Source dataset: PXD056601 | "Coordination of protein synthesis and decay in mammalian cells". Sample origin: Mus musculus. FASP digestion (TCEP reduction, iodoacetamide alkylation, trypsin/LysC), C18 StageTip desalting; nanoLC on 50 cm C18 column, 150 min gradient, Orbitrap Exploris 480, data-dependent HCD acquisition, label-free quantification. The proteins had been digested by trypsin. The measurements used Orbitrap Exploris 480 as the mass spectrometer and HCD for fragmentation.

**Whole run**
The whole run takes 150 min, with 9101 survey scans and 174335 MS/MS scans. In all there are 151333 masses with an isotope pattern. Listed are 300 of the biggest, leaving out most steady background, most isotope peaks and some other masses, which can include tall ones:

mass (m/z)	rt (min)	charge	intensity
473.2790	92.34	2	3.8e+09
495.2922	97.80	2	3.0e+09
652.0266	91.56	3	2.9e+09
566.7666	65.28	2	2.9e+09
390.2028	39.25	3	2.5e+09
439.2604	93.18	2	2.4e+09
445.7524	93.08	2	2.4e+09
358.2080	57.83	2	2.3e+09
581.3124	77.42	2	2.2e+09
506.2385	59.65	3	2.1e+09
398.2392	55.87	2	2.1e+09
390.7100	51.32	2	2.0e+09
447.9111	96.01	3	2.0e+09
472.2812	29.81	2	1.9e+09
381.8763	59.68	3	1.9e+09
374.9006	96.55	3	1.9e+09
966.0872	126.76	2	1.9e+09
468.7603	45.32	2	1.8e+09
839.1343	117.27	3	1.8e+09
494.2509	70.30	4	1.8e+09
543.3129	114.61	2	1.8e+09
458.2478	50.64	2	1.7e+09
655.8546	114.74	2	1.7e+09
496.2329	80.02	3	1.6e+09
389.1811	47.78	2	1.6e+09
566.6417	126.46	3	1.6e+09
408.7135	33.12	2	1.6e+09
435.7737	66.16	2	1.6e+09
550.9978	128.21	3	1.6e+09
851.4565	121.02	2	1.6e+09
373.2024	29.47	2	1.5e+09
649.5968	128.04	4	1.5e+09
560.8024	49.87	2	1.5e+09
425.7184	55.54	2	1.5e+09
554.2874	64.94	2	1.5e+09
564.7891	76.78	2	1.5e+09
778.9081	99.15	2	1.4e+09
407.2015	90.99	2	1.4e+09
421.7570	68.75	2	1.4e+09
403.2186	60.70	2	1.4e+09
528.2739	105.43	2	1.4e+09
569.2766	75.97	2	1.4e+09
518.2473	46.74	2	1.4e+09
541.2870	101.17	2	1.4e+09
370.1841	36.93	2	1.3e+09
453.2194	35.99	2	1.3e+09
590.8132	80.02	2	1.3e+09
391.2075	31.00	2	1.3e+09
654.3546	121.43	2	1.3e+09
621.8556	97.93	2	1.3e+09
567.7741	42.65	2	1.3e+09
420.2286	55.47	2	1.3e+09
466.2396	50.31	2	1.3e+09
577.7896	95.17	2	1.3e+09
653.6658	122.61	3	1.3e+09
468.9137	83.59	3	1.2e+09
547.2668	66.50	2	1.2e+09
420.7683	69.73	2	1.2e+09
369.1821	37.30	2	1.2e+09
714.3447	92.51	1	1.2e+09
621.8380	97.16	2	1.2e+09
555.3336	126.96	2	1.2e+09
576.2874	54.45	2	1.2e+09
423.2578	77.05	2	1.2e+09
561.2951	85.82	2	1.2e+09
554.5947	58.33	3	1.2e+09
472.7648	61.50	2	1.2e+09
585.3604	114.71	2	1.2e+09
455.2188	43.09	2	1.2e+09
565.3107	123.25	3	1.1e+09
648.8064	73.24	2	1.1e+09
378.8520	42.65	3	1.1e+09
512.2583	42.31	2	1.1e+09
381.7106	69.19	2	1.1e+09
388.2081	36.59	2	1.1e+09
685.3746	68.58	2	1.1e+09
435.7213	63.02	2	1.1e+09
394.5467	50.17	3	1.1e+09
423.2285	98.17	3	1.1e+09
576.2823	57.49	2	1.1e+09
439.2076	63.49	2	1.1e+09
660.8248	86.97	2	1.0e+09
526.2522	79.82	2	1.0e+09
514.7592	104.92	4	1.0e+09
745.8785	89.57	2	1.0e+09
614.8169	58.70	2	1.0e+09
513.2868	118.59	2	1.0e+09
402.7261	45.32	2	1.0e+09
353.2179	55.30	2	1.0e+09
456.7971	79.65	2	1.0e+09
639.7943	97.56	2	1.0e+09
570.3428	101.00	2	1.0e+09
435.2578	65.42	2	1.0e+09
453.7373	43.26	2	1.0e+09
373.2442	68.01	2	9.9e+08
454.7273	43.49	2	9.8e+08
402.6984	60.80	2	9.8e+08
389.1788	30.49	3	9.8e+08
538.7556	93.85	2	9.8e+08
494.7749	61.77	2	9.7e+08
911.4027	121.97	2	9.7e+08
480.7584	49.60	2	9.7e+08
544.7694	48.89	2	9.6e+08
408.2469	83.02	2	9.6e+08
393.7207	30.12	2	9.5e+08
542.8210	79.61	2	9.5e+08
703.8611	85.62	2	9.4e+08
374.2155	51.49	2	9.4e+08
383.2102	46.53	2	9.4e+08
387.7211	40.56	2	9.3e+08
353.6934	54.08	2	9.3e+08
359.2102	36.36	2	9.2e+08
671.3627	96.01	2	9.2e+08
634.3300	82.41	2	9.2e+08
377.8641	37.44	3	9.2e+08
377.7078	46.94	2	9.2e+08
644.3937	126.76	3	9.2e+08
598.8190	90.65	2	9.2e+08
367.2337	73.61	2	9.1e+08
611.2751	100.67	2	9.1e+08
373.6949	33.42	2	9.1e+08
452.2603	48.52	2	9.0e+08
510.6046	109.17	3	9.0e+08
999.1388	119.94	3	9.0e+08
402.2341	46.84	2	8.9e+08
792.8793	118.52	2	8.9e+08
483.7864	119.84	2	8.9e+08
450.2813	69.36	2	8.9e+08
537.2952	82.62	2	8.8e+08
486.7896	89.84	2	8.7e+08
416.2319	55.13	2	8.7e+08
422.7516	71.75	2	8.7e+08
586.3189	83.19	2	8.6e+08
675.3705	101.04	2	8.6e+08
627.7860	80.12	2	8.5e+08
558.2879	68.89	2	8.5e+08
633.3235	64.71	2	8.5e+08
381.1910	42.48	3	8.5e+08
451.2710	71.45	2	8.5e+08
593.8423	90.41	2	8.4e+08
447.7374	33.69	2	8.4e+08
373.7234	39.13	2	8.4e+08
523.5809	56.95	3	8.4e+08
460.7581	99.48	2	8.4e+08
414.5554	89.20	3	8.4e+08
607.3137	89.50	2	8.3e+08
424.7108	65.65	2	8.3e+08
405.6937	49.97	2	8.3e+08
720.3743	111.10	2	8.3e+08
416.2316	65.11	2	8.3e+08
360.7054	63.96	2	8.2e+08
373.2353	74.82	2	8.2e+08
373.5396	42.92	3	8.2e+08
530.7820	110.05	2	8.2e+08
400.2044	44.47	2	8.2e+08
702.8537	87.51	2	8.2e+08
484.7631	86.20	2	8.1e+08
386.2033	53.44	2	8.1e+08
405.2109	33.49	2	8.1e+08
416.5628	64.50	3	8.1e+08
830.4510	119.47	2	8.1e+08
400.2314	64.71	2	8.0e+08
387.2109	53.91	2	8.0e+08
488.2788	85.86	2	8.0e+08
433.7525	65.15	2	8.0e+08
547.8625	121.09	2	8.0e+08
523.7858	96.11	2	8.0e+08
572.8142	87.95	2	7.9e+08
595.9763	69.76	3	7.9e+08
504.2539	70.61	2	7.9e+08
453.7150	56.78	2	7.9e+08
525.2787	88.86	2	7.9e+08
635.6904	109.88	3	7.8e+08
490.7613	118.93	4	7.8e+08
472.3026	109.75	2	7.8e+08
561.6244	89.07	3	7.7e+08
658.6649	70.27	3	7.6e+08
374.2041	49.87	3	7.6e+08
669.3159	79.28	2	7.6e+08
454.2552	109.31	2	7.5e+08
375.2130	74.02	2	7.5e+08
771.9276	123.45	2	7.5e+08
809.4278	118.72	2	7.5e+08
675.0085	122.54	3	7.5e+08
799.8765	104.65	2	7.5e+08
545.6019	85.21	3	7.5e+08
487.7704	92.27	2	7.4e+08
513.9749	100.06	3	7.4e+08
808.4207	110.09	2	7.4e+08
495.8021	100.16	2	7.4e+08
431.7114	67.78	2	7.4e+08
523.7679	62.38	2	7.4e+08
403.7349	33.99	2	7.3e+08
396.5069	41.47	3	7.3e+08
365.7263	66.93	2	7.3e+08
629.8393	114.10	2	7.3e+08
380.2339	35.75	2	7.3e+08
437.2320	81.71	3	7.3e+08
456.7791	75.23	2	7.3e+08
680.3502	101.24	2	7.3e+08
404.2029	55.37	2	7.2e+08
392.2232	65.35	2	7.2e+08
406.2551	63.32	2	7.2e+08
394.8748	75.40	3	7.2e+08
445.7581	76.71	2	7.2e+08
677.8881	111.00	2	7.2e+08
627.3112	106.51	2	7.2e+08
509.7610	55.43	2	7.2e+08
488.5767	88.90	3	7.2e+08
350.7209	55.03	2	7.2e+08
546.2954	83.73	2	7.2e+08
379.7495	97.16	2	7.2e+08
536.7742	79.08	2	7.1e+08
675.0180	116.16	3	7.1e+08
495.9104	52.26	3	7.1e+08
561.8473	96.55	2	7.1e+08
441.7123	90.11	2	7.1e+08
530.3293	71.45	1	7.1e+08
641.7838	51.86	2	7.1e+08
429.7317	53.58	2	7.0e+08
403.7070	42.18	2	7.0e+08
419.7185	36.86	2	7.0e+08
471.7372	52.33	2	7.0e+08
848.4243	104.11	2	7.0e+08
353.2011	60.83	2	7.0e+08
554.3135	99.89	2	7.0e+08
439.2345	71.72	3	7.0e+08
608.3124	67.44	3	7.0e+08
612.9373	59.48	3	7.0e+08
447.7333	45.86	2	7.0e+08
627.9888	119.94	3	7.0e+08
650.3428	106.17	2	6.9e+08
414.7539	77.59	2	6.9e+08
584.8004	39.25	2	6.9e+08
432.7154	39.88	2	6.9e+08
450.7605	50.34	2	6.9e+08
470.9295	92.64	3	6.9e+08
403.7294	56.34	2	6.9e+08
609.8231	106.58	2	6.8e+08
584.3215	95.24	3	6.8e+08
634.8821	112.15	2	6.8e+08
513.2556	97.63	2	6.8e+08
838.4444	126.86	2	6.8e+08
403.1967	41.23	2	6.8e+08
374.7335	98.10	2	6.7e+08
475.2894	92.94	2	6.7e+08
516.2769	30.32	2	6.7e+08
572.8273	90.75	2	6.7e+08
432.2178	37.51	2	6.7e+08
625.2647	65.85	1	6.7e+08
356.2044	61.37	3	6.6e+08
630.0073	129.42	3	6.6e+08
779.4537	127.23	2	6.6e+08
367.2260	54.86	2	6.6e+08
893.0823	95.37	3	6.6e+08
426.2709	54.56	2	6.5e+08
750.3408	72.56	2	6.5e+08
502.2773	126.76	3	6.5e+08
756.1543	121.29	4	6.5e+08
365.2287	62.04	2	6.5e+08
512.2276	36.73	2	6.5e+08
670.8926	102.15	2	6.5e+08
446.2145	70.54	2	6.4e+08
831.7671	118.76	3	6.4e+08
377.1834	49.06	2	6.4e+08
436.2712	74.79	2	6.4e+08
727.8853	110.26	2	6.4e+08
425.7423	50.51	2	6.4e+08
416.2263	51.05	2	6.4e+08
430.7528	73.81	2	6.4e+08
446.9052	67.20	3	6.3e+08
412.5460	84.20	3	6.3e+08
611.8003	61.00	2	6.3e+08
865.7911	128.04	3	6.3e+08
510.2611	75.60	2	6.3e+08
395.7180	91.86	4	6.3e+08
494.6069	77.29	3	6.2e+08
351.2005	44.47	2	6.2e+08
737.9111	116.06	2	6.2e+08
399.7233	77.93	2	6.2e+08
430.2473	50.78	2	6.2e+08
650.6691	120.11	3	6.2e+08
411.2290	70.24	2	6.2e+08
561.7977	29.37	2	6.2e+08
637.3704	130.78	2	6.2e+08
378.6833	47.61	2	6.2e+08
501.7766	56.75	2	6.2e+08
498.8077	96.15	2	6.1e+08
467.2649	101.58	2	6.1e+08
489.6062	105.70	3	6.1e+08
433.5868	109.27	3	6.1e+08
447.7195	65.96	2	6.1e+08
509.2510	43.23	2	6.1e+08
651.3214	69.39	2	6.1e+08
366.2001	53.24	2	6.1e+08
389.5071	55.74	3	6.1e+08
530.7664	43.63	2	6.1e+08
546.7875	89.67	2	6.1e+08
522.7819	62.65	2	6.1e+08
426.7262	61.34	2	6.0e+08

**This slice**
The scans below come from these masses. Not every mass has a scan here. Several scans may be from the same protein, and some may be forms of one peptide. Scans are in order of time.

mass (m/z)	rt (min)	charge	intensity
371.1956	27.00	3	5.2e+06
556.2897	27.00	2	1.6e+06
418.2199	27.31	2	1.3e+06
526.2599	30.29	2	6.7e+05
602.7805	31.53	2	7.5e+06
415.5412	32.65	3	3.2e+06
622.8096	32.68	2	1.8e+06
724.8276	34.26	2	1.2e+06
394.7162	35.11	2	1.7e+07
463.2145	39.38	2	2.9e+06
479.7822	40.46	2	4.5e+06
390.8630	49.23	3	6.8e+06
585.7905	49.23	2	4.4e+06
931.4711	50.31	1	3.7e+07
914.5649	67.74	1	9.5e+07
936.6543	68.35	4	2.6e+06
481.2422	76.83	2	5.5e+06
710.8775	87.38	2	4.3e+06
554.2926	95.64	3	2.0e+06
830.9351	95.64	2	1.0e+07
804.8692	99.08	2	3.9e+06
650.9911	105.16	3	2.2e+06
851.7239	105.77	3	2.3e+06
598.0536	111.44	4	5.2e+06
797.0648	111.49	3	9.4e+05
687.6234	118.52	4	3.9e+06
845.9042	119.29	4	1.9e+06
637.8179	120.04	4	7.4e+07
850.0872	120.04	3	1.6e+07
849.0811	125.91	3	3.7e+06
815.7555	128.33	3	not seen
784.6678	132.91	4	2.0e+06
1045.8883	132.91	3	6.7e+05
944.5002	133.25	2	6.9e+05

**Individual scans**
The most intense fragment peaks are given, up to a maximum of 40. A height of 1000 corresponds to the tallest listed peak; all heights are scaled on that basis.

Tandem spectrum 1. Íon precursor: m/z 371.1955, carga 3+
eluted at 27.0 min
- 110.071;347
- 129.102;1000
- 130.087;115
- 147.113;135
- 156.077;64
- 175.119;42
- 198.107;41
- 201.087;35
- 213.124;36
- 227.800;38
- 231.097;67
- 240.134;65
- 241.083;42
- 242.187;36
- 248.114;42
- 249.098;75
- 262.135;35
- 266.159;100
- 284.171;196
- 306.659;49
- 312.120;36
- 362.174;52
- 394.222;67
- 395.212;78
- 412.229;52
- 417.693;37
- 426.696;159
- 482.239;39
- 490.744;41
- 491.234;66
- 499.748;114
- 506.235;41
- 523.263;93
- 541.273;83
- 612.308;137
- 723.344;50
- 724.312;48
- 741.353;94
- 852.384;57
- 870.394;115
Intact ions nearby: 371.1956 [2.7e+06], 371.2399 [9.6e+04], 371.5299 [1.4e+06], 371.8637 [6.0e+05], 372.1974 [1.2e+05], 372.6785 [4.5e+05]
Sequence: LKEEAEQHK (confidence 99%)
Protein: NF-kappa-B essential modulator (Ikbkg, O88522)
Fragment ions:
129.102 y1-H2O
110.071 immonium H
284.171 y2
426.696 y7-H2O 2+
612.308 y5
147.113 y1
870.394 y7
130.087 y1-NH3
499.748 y8 2+
266.159 y2-H2O
741.353 y6
523.263 y4-H2O
541.273 y4
394.222 y3-H2O
491.234 y8-NH3 2+
852.384 y7-H2O
412.229 y3
362.174 y6-H2O 2+
723.344 y6-H2O
306.659 y5 2+
198.107 y3-NH3 2+
490.744 y8-H2O 2+
242.187 b2
262.135 y4-H2O 2+
201.087 int EA

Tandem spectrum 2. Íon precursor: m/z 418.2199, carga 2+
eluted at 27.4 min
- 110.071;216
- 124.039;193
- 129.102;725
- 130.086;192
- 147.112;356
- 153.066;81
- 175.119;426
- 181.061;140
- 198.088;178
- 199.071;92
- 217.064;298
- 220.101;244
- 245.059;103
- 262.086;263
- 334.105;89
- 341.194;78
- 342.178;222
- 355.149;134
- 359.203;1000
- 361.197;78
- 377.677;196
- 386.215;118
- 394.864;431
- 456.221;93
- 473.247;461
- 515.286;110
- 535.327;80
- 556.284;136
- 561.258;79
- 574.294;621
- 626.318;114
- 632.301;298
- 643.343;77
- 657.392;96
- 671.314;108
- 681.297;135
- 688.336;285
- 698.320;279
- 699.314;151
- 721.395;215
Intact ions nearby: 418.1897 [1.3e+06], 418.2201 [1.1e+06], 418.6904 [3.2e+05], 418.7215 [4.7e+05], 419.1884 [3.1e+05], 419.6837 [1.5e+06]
Sequence: NGEM(ox)IKK (confidence 90%)
Protein: Far upstream element-binding protein 1 (Fubp1, Q91WJ8)
Fragment ions:
129.102 y1-H2O
147.112 y1
721.395 y6
130.086 y1-NH3
671.314 b6-H2O
657.392 y6-CH4SO
535.327 y4
361.197 y6 2+
Likely also present: M(ox)NTNPSR, charge 2, m/z 418.19; its peaks: y1 175.119, b2 262.086, y3 359.203, y4 473.247, y5 574.294, y6 688.336

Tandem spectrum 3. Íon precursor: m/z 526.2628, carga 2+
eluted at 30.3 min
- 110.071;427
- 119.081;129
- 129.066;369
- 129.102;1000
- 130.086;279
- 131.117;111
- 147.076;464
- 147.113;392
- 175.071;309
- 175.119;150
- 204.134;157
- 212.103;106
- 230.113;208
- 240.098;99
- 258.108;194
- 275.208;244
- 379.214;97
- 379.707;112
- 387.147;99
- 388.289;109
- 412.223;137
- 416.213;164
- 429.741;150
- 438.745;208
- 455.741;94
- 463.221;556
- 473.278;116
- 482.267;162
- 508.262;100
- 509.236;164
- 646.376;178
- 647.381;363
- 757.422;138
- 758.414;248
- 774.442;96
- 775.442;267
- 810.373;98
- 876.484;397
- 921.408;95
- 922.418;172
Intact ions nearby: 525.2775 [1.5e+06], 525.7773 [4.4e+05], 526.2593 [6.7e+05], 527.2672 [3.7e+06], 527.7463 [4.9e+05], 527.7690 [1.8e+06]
Sequence: LQEQHPDGK (confidence 99%)
Protein: Methionine synthase reductase (Mtrr, Q8C1A3)
Fragment ions:
129.102 y1-H2O
110.071 immonium H
147.113 y1
130.086 y1-NH3
416.213 y4
204.134 y2
810.373 y7
921.408 y8-NH3

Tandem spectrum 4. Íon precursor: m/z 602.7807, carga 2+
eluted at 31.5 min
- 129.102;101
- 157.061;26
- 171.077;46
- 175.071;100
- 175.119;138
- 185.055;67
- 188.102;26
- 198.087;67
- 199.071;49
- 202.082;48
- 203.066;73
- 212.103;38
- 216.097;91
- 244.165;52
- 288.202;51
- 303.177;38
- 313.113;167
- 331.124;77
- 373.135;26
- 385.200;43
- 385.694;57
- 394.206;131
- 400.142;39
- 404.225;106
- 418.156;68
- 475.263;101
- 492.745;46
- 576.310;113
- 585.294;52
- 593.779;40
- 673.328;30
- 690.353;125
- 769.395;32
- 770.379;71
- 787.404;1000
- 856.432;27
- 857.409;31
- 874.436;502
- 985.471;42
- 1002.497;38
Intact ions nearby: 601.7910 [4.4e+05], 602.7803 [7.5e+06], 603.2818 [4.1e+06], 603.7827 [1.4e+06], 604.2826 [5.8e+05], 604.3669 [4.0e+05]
Sequence: DSQSPNTATQR (confidence 99%)
Protein: Transportin-2 (Tnpo2, Q99LG2)
Fragment ions:
787.404 y7
874.436 y8
313.113 b3-H2O
175.119 y1
394.206 y7 2+
690.353 y6
576.310 y5
404.225 y3
475.263 y4
175.071 a2
216.097 int SQ
331.124 b3
203.066 b2
770.379 y7-NH3
418.156 b4
198.087 int SQ-H2O
185.055 b2-H2O
385.694 y7-NH3 2+
492.745 y9-H2O 2+
385.200 y7-H2O 2+
985.471 y9-NH3
593.779 precursor-H2O 2+
400.142 b4-H2O
212.103 int PN
303.177 y2
1002.497 y9
769.395 y7-H2O
857.409 y8-NH3
673.328 y6-NH3
856.432 y8-H2O
188.102 int SQ-CO

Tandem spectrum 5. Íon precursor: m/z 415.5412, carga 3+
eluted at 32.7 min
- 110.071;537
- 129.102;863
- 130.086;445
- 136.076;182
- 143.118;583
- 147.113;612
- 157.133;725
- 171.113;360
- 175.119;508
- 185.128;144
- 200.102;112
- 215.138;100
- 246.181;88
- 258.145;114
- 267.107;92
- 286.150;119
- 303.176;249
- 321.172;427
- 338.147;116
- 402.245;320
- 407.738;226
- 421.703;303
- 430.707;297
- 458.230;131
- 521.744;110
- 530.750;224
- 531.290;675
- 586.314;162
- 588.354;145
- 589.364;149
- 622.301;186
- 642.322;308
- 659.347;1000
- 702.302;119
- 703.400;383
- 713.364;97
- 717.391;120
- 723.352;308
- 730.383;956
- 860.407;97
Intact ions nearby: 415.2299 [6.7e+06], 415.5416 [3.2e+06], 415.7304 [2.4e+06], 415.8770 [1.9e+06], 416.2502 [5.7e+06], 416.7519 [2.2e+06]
Sequence: ALAEHTSSATEK (confidence 90%)
Protein: Methionine synthase reductase (Mtrr, Q8C1A3)
Fragment ions:
129.102 y1-H2O
157.133 a2
147.113 y1
110.071 immonium H
130.086 y1-NH3
723.352 y7
421.703 y8-H2O 2+
430.707 y8 2+
530.750 y10 2+
622.301 y6
185.128 b2
338.147 int AEH
258.145 y2-H2O
521.744 y10-H2O 2+
860.407 y8
Likely also present: VAQEVQR, charge 2, m/z 415.23; its peaks: b2 171.113, y1 175.119, y2 303.176, y3 402.245, y4 531.290, y5 659.347, y6 730.383

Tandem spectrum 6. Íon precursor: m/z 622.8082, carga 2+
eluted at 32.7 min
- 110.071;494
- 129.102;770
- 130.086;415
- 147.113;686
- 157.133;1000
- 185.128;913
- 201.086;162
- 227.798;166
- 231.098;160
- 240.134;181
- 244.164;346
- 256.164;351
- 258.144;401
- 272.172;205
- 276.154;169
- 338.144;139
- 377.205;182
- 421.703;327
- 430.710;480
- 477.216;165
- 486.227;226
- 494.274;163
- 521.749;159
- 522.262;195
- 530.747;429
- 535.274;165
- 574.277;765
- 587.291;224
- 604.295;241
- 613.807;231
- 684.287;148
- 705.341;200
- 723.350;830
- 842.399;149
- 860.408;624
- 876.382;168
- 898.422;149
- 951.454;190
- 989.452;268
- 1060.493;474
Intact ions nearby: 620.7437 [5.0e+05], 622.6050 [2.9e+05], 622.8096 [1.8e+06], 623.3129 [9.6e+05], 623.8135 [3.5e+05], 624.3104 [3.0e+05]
The same neutral mass as scan 5, at another charge and at about the same time. Recurring here: scan 5's b2, y1, y7, y8, y8 2+ and y10 2+.
Sequence: ALAEHTSSATEK (confidence 99%)
Protein: Methionine synthase reductase (Mtrr, Q8C1A3)
Fragment ions:
157.133 a2
185.128 b2
723.350 y7
129.102 y1-H2O
147.113 y1
860.408 y8
110.071 immonium H
430.710 y8 2+
1060.493 y10
530.747 y10 2+
130.086 y1-NH3
258.144 y2-H2O
256.164 b3
421.703 y8-H2O 2+
989.452 y9
604.295 y6-H2O
613.807 precursor-H2O 2+
486.227 y9-H2O 2+
587.291 y11 2+
705.341 y7-H2O
522.262 b5
951.454 b10-H2O
377.205 y3
276.154 y2
535.274 y5
494.274 a5
201.086 int AE
231.098 int TE
521.749 y10-H2O 2+
842.399 y8-H2O
338.144 int AEH

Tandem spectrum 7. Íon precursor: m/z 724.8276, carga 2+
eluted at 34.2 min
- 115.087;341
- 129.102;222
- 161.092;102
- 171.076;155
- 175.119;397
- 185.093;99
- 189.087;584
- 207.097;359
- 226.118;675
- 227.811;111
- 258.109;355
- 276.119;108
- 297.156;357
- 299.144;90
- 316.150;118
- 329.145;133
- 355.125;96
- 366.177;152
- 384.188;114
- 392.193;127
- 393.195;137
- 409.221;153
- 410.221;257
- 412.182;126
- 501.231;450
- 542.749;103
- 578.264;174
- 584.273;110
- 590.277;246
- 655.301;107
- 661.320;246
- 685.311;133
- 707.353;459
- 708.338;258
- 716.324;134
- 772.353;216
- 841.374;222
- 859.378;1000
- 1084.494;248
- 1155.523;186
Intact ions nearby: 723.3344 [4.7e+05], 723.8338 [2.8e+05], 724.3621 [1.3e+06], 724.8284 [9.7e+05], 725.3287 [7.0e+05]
Sequence: KQEDPSSSPQASTS (confidence 99%)
Protein: Thiamine transporter 1 (Slc19a2, Q9EQN9)
Fragment ions:
859.378 b8
226.118 int PQ
189.087 y2-H2O
501.231 b4
207.097 y2
297.156 int PQA
258.109 int QE
1084.494 b10
590.277 y6
841.374 b8-H2O
772.353 b7
1155.523 b11
578.264 b11 2+
716.324 precursor-NH3 2+
685.311 b6
384.188 int SPQA
276.119 y3-H2O
542.749 b10 2+
185.093 int PS

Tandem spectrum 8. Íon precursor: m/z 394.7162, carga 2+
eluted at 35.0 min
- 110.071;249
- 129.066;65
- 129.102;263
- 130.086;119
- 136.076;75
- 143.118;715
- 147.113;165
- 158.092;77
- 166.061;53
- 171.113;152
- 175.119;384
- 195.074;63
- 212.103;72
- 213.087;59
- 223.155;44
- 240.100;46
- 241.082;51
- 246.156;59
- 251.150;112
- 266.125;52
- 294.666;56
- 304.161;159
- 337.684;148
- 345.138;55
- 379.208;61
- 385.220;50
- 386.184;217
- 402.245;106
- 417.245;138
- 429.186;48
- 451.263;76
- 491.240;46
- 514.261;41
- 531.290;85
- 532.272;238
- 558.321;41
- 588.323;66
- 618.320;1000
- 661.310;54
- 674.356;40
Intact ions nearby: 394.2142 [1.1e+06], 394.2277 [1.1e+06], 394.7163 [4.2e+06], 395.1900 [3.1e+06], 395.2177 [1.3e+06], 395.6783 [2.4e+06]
Sequence: AVSEQVR (confidence 95%)
Protein: NF-kappa-B essential modulator (Ikbkg, O88522)
Fragment ions:
618.320 y5
143.118 a2
175.119 y1
171.113 b2
402.245 y3
531.290 y4
158.092 y1-NH3
345.138 int SEQ
385.220 y3-NH3
514.261 y4-NH3

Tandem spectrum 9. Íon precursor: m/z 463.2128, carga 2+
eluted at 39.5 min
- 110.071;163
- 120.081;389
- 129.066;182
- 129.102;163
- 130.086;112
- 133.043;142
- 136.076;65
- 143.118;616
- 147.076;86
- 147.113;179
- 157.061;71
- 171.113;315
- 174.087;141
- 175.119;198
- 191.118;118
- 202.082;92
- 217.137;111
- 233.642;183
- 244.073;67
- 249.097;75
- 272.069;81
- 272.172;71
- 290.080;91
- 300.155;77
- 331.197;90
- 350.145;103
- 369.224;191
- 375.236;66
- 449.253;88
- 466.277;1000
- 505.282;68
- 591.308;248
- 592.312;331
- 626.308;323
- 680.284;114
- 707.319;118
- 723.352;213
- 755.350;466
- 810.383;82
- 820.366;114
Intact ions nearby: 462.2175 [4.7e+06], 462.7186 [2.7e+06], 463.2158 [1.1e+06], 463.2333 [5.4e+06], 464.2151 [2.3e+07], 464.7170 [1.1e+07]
Sequence: FASSGDDVK (confidence 90%)
Protein: Protein NEDD1 (Nedd1, P33215)
Fragment ions:
120.081 immonium F
147.113 y1
129.102 y1-H2O
191.118 a2
707.319 y7
130.086 y1-NH3

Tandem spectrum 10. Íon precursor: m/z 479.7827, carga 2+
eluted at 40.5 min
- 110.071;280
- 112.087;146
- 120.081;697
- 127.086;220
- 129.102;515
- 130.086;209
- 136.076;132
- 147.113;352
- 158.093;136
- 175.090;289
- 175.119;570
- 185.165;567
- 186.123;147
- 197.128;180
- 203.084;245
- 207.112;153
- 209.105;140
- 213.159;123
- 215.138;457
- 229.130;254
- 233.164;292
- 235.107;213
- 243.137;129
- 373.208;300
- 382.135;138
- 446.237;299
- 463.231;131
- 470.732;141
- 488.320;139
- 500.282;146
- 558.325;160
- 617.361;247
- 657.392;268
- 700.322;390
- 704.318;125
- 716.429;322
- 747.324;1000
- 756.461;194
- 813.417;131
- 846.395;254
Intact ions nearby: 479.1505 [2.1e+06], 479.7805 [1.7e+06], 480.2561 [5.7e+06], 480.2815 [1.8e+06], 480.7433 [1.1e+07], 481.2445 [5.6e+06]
Sequence: EIVEVNKK (confidence 85%); LEEVVNKK (confidence 5%)
The evidence is split between these peptides.
Protein: Mediator of RNA polymerase II transcription subunit 30 (Med30, Q9CQI9)
Fragment ions (best match):
129.102 y1-H2O
215.138 a2
147.113 y1
716.429 y6
617.361 y5
130.086 y1-NH3
488.320 y4
Likely also present: AMVVGKPEK, charge 2, m/z 479.77; its peaks: b2 203.084, y3 373.208, y5 558.325, y6 657.392, y7 756.461

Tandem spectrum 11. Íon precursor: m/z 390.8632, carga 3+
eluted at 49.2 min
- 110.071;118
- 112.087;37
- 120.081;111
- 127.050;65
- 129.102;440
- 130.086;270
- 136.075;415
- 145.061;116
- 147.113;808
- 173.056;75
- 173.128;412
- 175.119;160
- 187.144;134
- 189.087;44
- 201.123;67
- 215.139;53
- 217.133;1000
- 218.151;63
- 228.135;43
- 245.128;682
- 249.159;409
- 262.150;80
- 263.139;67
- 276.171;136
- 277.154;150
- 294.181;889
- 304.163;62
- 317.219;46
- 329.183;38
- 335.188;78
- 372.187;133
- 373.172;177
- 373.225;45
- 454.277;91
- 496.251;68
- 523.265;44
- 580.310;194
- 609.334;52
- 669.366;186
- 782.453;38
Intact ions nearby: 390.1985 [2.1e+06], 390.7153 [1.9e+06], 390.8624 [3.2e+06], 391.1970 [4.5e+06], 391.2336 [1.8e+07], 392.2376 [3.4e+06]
Sequence: DGDTLSQHGIK (confidence 99%)
Protein: Ubiquilin-4 (Ubqln4, Q99NB8)
Fragment ions:
147.113 y1
129.102 y1-H2O
130.086 y1-NH3
669.366 y6
110.071 immonium H
145.061 a2
454.277 y4
335.188 y6 2+
173.056 b2
317.219 y3
329.183 int LSQ
782.453 y7

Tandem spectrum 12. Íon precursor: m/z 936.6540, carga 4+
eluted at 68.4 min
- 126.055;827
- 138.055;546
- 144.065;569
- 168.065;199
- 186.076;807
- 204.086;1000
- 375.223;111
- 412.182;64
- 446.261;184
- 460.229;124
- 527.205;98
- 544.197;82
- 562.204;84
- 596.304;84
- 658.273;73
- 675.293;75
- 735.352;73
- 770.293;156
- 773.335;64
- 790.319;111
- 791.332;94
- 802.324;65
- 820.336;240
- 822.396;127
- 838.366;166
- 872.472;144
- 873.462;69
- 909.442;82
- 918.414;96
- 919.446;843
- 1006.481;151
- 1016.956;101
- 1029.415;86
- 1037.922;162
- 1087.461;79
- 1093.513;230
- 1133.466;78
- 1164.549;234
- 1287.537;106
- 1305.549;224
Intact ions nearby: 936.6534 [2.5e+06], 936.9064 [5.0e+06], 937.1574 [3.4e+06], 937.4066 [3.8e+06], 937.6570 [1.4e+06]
Sequence: not identified

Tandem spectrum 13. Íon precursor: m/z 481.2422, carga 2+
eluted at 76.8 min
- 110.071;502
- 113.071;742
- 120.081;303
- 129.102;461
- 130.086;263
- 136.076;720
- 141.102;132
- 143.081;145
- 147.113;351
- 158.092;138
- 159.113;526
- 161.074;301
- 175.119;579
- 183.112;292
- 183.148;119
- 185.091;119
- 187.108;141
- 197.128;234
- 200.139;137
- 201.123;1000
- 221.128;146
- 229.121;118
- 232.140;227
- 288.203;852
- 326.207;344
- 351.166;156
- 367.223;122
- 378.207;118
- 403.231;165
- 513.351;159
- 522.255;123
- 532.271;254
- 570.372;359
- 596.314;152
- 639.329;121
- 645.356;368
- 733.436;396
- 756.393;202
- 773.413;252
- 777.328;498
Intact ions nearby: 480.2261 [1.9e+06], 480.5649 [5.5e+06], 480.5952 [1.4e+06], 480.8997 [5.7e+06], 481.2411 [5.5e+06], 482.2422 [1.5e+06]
Sequence: GMQLEDLR (confidence 99%)
Protein: NF-kappa-B essential modulator (Ikbkg, O88522)
Fragment ions:
288.203 y2
175.119 y1
645.356 y5
161.074 a2
532.271 y4
773.413 y6
756.393 y6-NH3
403.231 y3
158.092 y1-NH3
378.207 y6-H2O 2+

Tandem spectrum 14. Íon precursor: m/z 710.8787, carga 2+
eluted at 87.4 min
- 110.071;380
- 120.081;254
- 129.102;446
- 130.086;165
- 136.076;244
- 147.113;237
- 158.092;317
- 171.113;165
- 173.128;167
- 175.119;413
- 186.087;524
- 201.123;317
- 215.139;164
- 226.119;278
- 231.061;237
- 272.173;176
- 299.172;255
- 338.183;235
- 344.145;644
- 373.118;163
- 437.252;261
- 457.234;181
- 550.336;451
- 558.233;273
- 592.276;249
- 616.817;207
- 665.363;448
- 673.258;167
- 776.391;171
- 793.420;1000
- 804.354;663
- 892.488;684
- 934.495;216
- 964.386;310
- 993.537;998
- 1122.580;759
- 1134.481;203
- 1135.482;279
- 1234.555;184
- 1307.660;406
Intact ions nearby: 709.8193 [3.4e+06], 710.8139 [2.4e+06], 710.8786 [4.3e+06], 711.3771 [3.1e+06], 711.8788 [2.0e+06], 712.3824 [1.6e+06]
Sequence: IGQETVQDIVYR (confidence 90%)
Protein: Mediator of RNA polymerase II transcription subunit 30 (Med30, Q9CQI9)
Fragment ions:
793.420 y6
993.537 y8
1122.580 y9
892.488 y7
186.087 int GQ
550.336 y4
665.363 y5
175.119 y1
1307.660 y11
158.092 y1-NH3
201.123 int TV
437.252 y3
299.172 b3
136.076 immonium Y
338.183 y2
616.817 y10-H2O 2+
776.391 y6-NH3
173.128 int TV-CO
171.113 b2
Likely also present: DDILC(cam)PDC(cam)GKDI, charge 2, m/z 710.81; its peaks: b2 231.061, b3 344.145, y5 592.276, y7 804.354, y8 964.386

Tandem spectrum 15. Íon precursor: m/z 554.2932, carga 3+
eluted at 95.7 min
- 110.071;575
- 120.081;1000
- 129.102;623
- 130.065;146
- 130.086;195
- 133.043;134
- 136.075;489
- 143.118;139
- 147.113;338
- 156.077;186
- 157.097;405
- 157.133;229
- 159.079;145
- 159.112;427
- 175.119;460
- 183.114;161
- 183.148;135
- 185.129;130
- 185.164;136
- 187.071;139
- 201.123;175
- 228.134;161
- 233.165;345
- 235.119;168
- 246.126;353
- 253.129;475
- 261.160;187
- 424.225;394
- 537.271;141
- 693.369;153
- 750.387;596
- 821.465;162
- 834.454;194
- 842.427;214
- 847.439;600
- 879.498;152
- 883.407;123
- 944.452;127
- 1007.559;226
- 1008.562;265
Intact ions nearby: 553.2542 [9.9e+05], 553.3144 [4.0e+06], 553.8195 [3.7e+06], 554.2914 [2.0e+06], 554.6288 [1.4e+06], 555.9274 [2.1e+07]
Sequence: ALSNLESVPGGYNALR (confidence 90%)
Protein: Ubiquilin-4 (Ubqln4, Q99NB8)
Fragment ions:
847.439 y8
750.387 y7
136.075 immonium Y
175.119 y1
424.225 y8 2+
157.133 a2
693.369 y6
185.129 b2

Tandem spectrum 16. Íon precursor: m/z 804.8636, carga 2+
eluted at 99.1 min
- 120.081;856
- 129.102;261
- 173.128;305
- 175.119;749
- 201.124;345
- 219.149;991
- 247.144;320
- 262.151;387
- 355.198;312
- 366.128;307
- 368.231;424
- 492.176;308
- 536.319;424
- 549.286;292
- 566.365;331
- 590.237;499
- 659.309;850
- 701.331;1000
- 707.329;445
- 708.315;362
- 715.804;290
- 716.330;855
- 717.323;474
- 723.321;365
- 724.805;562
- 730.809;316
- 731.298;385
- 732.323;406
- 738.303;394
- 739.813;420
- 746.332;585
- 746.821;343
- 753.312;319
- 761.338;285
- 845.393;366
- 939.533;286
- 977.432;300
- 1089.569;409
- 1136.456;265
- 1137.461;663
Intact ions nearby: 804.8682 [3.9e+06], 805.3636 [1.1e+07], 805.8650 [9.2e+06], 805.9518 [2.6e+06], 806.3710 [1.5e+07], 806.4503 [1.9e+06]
Sequence: SLTAVC(cam)MWPGQDSR picked at isotope +1 (confidence 55%); another sequence or form (confidence 45%)
Protein: Equilibrative nucleoside transporter 1 (Slc29a1, Q9JIM1), if the peptide is right
Fragment ions:
659.309 y6
175.119 y1
1137.461 y9 isotope
262.151 y2
845.393 y7
201.124 b2
355.198 b4-H2O
173.128 a2
1136.456 y9

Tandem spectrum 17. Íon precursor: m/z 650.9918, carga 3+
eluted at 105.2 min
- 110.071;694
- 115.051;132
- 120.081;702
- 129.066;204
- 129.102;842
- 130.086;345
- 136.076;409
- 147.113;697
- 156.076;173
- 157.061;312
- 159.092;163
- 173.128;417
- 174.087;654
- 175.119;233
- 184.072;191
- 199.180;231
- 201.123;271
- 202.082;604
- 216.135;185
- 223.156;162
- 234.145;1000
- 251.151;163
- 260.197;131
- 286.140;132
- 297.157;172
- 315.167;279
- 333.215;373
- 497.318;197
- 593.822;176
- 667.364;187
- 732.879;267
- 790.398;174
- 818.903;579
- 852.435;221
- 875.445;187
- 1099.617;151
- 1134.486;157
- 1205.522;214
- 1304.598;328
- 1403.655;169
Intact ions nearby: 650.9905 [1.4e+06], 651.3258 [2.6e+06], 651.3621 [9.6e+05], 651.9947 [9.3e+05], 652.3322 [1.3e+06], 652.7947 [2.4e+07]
Sequence: NSLGDMFSPIRDDAVVSK (confidence 99%)
Protein: Protein NEDD1 (Nedd1, P33215)
Fragment ions:
234.145 y2
129.102 y1-H2O
120.081 immonium F
147.113 y1
174.087 a2
202.082 b2
818.903 y15 2+
173.128 int SL-CO
333.215 y3
130.086 y1-NH3
315.167 b3
201.123 int SL
732.879 y13 2+
184.072 b2-H2O
667.364 y12 2+
875.445 y16 2+
216.135 y2-H2O
593.822 y11 2+
790.398 y14 2+
297.157 b3-H2O
1099.617 y10
286.140 int LGD

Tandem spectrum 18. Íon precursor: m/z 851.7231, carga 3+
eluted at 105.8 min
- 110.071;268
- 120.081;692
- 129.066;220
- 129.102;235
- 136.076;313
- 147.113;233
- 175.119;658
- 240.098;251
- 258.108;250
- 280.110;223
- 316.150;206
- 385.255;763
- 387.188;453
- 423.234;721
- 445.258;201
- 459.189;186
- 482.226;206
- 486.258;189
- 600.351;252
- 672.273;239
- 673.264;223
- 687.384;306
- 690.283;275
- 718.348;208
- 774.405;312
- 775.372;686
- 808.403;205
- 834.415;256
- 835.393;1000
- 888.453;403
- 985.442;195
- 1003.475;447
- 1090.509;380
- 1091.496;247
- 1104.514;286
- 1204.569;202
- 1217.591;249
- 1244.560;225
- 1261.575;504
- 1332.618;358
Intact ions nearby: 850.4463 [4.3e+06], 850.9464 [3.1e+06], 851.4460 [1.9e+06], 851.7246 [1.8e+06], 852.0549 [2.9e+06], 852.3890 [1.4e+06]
Sequence: EQFGNNPFSSLAGNSDNSSSQPLR (confidence 99%)
Protein: Ubiquilin-4 (Ubqln4, Q99NB8)
Fragment ions:
385.255 y3
120.081 immonium F
175.119 y1
1261.575 y12
1003.475 y9
888.453 y8
1090.509 y10
1332.618 y13
774.405 y7
687.384 y6
690.283 b6
600.351 y5
240.098 b2-H2O
258.108 b2
672.273 b6-H2O
1244.560 y12-NH3
673.264 b6-NH3
129.066 int AG
1204.569 y11

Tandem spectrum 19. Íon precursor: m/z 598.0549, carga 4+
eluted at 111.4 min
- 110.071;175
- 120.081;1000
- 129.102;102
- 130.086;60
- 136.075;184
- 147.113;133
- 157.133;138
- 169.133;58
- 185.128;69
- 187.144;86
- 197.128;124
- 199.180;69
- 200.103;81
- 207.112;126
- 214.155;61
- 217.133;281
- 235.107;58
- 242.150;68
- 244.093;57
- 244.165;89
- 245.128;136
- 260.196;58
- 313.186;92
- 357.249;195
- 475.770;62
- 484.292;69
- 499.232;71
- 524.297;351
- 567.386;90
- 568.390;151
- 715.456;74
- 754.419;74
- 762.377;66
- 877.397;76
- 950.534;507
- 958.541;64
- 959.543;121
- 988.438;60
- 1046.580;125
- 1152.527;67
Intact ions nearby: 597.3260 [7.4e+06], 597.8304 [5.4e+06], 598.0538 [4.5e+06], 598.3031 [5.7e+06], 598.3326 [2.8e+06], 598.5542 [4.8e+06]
Sequence: LAQLQAAYHQLFQDYDSHIK (confidence 90%)
Protein: NF-kappa-B essential modulator (Ikbkg, O88522)
Fragment ions:
120.081 immonium F
136.075 immonium Y
110.071 immonium H
157.133 a2
147.113 y1
207.112 int AY-CO
129.102 y1-H2O
313.186 b3
200.103 int AQ
877.397 y7
185.128 b2
484.292 y4
242.150 int QL
1152.527 y9
762.377 y6
214.155 int QL-CO
130.086 y1-NH3
988.438 y8-NH3
260.196 y2
235.107 int AY
244.093 int QD

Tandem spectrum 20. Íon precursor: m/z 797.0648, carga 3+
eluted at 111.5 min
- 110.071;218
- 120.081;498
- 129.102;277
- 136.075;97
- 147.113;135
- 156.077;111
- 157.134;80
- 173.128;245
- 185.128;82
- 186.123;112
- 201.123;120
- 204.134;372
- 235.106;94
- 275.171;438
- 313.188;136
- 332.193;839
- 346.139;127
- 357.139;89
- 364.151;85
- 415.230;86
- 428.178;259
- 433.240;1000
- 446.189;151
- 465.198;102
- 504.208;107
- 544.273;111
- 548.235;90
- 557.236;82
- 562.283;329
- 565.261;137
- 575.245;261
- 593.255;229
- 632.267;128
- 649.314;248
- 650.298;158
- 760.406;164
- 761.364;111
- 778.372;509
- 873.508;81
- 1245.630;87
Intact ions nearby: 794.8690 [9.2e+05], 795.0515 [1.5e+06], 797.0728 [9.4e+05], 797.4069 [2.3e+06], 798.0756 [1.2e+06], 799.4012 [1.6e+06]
Same neutral mass as scan 19, at another charge and at about the same time. The peaks in common include scan 19's b2, b3 and y1.
Sequence: LAQLQAAYHQLFQDYDSHIK (confidence 60%); another sequence or form (confidence 40%)
Protein: NF-kappa-B essential modulator (Ikbkg, O88522), if the peptide is right
Fragment ions:
120.081 immonium F
129.102 y1-H2O
110.071 immonium H
313.188 b3
147.113 y1
136.075 immonium Y
185.128 b2
157.134 a2

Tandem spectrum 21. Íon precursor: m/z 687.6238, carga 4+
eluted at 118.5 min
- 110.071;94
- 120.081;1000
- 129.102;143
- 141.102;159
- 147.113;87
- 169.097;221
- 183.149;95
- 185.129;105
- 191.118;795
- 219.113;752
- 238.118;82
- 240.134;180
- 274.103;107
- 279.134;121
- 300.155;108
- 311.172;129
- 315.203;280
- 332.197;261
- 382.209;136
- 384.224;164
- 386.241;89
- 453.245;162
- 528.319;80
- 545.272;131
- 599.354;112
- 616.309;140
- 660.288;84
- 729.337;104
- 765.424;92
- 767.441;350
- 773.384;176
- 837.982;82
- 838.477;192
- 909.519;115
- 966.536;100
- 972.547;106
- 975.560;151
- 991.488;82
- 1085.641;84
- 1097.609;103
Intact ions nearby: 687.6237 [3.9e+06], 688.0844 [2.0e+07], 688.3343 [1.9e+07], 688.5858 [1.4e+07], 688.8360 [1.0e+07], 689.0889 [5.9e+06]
Sequence: ASDAPLSTAMKPELLHIQSQVELLR (confidence 60%); another sequence or form (confidence 40%)
Protein: Methionine synthase reductase (Mtrr, Q8C1A3), if the peptide is right
Fragment ions:
315.203 y5 2+
274.103 b3
972.547 y8
110.071 immonium H
1085.641 y9
837.982 y14 2+

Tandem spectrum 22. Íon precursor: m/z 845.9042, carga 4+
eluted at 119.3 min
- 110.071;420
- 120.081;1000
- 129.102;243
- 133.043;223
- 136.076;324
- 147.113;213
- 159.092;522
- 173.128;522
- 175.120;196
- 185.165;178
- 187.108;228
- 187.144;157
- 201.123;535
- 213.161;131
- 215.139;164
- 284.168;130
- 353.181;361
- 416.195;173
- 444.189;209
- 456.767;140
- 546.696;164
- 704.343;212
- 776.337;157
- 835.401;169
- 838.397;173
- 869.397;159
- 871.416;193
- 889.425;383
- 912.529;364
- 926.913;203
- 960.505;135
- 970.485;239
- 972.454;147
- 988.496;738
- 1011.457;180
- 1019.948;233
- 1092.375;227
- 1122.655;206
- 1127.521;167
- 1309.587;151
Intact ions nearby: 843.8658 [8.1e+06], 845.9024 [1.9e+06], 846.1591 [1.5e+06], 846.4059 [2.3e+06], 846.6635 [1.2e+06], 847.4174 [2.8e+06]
Sequence: SLLGSVSDNGVVTLWDVNSQSSYHTFDSTHK (confidence 90%)
Protein: Protein NEDD1 (Nedd1, P33215)
Fragment ions:
120.081 immonium F
201.123 b2
159.092 immonium W
173.128 a2
110.071 immonium H
136.076 immonium Y
129.102 y1-H2O
1019.948 y17 2+
187.108 int SV
147.113 y1
926.913 y16 2+
835.401 y7
215.139 int TL
869.397 y15 2+
187.144 int TL-CO
1309.587 y11
972.454 y8
284.168 y2

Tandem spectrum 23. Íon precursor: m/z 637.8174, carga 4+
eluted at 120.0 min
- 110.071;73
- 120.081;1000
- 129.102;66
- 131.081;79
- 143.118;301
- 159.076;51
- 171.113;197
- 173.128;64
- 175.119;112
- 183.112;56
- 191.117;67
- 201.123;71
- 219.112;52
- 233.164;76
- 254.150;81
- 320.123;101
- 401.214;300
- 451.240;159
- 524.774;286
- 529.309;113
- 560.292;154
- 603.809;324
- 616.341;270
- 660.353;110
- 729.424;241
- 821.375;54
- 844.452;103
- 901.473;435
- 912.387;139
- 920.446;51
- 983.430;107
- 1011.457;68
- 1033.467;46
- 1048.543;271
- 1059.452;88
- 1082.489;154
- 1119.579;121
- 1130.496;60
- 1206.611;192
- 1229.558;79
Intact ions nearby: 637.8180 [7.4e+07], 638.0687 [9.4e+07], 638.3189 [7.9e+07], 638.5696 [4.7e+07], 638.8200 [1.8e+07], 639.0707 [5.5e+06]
Sequence: VASILHDDC(cam)AFLSAFGDLSKPER (confidence 99%)
Protein: Endoplasmic reticulum resident protein 44 (Erp44, Q9D1Q6)
Fragment ions:
120.081 immonium F
901.473 y8
603.809 y11 2+
143.118 a2
401.214 y3
524.774 y9 2+
1048.543 y9
616.341 y5
729.424 y6
171.113 b2
1206.611 y11
451.240 y8 2+
1082.489 b10
560.292 y10 2+
1119.579 y10
529.309 y4
175.119 y1
660.353 y12 2+
844.452 y7
320.123 int FGD
1229.558 b11
131.081 int AS-CO
110.071 immonium H
201.123 int SI
1011.457 b9
191.117 int AF-CO
173.128 int SI-CO
183.112 int SI-H2O
219.112 int AF
159.076 int AS

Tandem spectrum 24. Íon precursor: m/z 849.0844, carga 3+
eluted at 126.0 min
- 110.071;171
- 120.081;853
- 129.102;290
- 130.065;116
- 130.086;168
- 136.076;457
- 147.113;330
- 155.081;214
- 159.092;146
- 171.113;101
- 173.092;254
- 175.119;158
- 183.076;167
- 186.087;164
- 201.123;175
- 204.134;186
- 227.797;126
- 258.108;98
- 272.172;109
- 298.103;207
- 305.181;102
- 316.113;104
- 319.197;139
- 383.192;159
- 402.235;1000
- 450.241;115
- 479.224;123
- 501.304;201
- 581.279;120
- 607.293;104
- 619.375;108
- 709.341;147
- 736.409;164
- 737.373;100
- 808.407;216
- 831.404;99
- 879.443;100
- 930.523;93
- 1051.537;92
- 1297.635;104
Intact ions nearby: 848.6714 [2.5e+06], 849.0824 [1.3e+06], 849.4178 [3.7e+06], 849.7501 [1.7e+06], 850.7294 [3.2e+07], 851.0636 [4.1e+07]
Sequence: GQGNWNMGPPGGLQEFNFIVPTGK (confidence 90%)
Protein: Far upstream element-binding protein 1 (Fubp1, Q91WJ8)
Fragment ions:
402.235 y4
120.081 immonium F
147.113 y1
129.102 y1-H2O
501.304 y5
204.134 y2
130.086 y1-NH3
186.087 b2
159.092 immonium W
305.181 y3

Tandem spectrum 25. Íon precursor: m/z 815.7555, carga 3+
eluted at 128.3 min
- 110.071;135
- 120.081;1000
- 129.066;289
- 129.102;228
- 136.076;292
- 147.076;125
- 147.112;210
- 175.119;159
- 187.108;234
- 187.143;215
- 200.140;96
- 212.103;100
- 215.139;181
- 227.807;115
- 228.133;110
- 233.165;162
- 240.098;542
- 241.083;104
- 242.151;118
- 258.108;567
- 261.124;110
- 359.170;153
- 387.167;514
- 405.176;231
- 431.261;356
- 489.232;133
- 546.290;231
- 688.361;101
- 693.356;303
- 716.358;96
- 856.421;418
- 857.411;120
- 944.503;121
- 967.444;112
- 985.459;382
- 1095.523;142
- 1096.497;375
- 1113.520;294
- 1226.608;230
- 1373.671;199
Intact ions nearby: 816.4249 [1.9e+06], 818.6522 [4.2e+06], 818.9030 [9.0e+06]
Sequence: DVNDTLIGIISNEAGVDKLEAMK (confidence 60%); another sequence or form (confidence 40%)
Protein: Methionine synthase reductase (Mtrr, Q8C1A3), if the peptide is right
Fragment ions:
187.108 a2
129.102 y1-H2O
147.112 y1
1373.671 y13-H2O
261.124 y2-NH3

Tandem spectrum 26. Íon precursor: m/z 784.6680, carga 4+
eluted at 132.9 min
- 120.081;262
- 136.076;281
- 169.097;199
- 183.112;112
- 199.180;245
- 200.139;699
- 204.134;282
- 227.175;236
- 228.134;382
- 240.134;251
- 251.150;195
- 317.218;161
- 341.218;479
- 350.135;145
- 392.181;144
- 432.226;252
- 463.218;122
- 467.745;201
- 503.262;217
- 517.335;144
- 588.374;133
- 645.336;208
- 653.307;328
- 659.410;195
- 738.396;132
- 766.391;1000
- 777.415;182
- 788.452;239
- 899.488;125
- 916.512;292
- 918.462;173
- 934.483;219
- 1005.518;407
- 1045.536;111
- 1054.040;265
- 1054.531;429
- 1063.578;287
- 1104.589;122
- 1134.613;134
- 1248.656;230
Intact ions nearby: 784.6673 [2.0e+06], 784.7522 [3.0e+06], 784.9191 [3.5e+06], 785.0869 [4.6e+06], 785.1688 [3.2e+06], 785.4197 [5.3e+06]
Sequence: NLLILYDAIGTLADSVGHHLNQPEYIQK (confidence 60%); another sequence or form (confidence 40%)
Protein: Transportin-2 (Tnpo2, Q99LG2), if the peptide is right
Fragment ions:
200.139 a2
341.218 b3
228.134 b2
916.512 b8
136.076 immonium Y
1054.040 y19 2+
777.415 y6
918.462 y16 2+
350.135 int YDA
392.181 int LYD
899.488 b8-NH3
463.218 int LYDA
Likely also present: HLVMGDIPAAVNAFQEAASLLGK, charge 3, m/z 784.75; its peaks: y2 204.134, b2 251.150, y3 317.218, y5 517.335, y6 588.374, b6 653.307, y7 659.410, b7 766.391, y8 788.452, b9 934.483, b10 1005.518, y10 1063.578, b11 1104.589, y11 1134.613, y12 1248.656

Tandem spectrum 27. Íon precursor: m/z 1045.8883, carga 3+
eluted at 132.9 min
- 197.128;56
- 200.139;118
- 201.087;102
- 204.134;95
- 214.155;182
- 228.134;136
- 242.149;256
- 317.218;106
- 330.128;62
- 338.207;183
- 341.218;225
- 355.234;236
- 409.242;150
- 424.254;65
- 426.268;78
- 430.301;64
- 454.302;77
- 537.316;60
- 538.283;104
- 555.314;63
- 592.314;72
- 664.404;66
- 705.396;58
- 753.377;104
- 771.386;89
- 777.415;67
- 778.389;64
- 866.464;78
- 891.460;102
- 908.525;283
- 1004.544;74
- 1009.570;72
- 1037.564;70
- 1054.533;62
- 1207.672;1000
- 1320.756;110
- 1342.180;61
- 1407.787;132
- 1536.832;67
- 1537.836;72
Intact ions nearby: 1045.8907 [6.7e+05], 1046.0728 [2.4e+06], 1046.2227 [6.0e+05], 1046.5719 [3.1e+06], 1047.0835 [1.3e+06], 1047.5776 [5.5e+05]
Sequence: NLLILYDAIGTLADSVGHHLNQPEYIQK (confidence 60%); another sequence or form (confidence 40%)
Protein: Transportin-2 (Tnpo2, Q99LG2), if the peptide is right
Fragment ions:
341.218 b3
228.134 b2
200.139 a2
454.302 b4
777.415 y6

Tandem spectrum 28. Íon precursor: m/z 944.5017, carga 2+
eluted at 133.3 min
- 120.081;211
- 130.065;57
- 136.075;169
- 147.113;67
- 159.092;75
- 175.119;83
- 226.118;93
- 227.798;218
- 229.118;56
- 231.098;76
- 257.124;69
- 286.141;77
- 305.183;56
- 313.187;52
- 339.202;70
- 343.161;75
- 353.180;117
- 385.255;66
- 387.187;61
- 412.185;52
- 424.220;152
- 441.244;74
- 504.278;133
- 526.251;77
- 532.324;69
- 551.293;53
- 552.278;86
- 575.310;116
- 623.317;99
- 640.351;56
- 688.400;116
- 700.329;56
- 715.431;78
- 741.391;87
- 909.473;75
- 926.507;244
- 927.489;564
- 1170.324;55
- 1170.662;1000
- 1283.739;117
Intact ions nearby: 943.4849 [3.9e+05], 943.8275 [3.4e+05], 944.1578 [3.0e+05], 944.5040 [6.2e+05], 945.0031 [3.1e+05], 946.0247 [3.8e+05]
Sequence: GDGLDFLPQLNSVFPLR (confidence 90%)
Protein: Protein NEDD1 (Nedd1, P33215)
Fragment ions:
1170.662 y10
120.081 immonium F
1283.739 y11
175.119 y1
286.141 int DGL
343.161 b4
339.202 int LPQ
532.324 y4
385.255 y3
700.329 b7-H2O

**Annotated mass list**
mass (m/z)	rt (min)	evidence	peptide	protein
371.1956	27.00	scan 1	LKEEAEQHK	Ikbkg
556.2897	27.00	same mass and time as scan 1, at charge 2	LKEEAEQHK	Ikbkg
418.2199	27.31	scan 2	NGEM(ox)IKK	Fubp1
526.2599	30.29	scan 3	LQEQHPDGK	Mtrr
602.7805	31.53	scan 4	DSQSPNTATQR	Tnpo2
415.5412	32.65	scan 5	ALAEHTSSATEK	Mtrr
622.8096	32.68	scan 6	ALAEHTSSATEK	Mtrr
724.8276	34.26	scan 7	KQEDPSSSPQASTS	Slc19a2
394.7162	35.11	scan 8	AVSEQVR	Ikbkg
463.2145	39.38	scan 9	FASSGDDVK	Nedd1
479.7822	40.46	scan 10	EIVEVNKK	Med30
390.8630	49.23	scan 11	DGDTLSQHGIK	Ubqln4
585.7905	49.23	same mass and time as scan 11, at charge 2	DGDTLSQHGIK	Ubqln4
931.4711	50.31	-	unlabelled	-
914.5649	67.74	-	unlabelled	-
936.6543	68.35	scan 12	unlabelled	-
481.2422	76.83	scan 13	GMQLEDLR	Ikbkg
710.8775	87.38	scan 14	IGQETVQDIVYR	Med30
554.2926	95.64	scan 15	ALSNLESVPGGYNALR	Ubqln4
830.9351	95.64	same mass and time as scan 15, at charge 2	ALSNLESVPGGYNALR	Ubqln4
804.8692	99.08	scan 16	SLTAVC(cam)MWPGQDSR picked at isotope +1 (uncertain)	Slc29a1, if the peptide is right
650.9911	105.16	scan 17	NSLGDMFSPIRDDAVVSK	Nedd1
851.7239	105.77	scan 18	EQFGNNPFSSLAGNSDNSSSQPLR	Ubqln4
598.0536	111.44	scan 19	LAQLQAAYHQLFQDYDSHIK	Ikbkg
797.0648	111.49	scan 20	LAQLQAAYHQLFQDYDSHIK (uncertain)	Ikbkg, if the peptide is right
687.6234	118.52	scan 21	ASDAPLSTAMKPELLHIQSQVELLR (uncertain)	Mtrr, if the peptide is right
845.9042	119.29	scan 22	SLLGSVSDNGVVTLWDVNSQSSYHTFDSTHK	Nedd1
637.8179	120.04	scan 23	VASILHDDC(cam)AFLSAFGDLSKPER	Erp44
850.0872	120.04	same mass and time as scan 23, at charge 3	VASILHDDC(cam)AFLSAFGDLSKPER	Erp44
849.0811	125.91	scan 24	GQGNWNMGPPGGLQEFNFIVPTGK	Fubp1
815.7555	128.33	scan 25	DVNDTLIGIISNEAGVDKLEAMK (uncertain)	Mtrr, if the peptide is right
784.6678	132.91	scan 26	NLLILYDAIGTLADSVGHHLNQPEYIQK (uncertain)	Tnpo2, if the peptide is right
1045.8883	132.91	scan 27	NLLILYDAIGTLADSVGHHLNQPEYIQK (uncertain)	Tnpo2, if the peptide is right
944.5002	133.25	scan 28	GDGLDFLPQLNSVFPLR	Nedd1

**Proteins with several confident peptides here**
- Scans 1, 8, 13 and 19: 4 peptides of NF-kappa-B essential modulator (Ikbkg, O88522). These scans cover residues 176-182, 227-246, 250-257 and 277-285 of its 412 residues. Scan 20 may belong here too.
- Scans 2 and 24: 2 peptides of Far upstream element-binding protein 1 (Fubp1, Q91WJ8). These scans cover residues 290-296 and 360-383 of its 651 residues.
- Scans 3, 5 and 6: 2 peptides of Methionine synthase reductase (Mtrr, Q8C1A3). These scans cover residues 385-396 and 560-568 of its 696 residues. Scans 21 and 25 may belong here too.
- Scans 9, 17, 22 and 28: 4 peptides of Protein NEDD1 (Nedd1, P33215). These scans cover residues 7-15, 176-206, 404-421 and 430-446 of its 660 residues.
- Scans 10 and 14: 2 peptides of Mediator of RNA polymerase II transcription subunit 30 (Med30, Q9CQI9). These scans cover residues 36-47 and 141-148 of its 178 residues.
- Scans 11, 15 and 18: 3 peptides of Ubiquilin-4 (Ubqln4, Q99NB8). These scans cover residues 63-73, 263-278 and 294-317 of its 596 residues.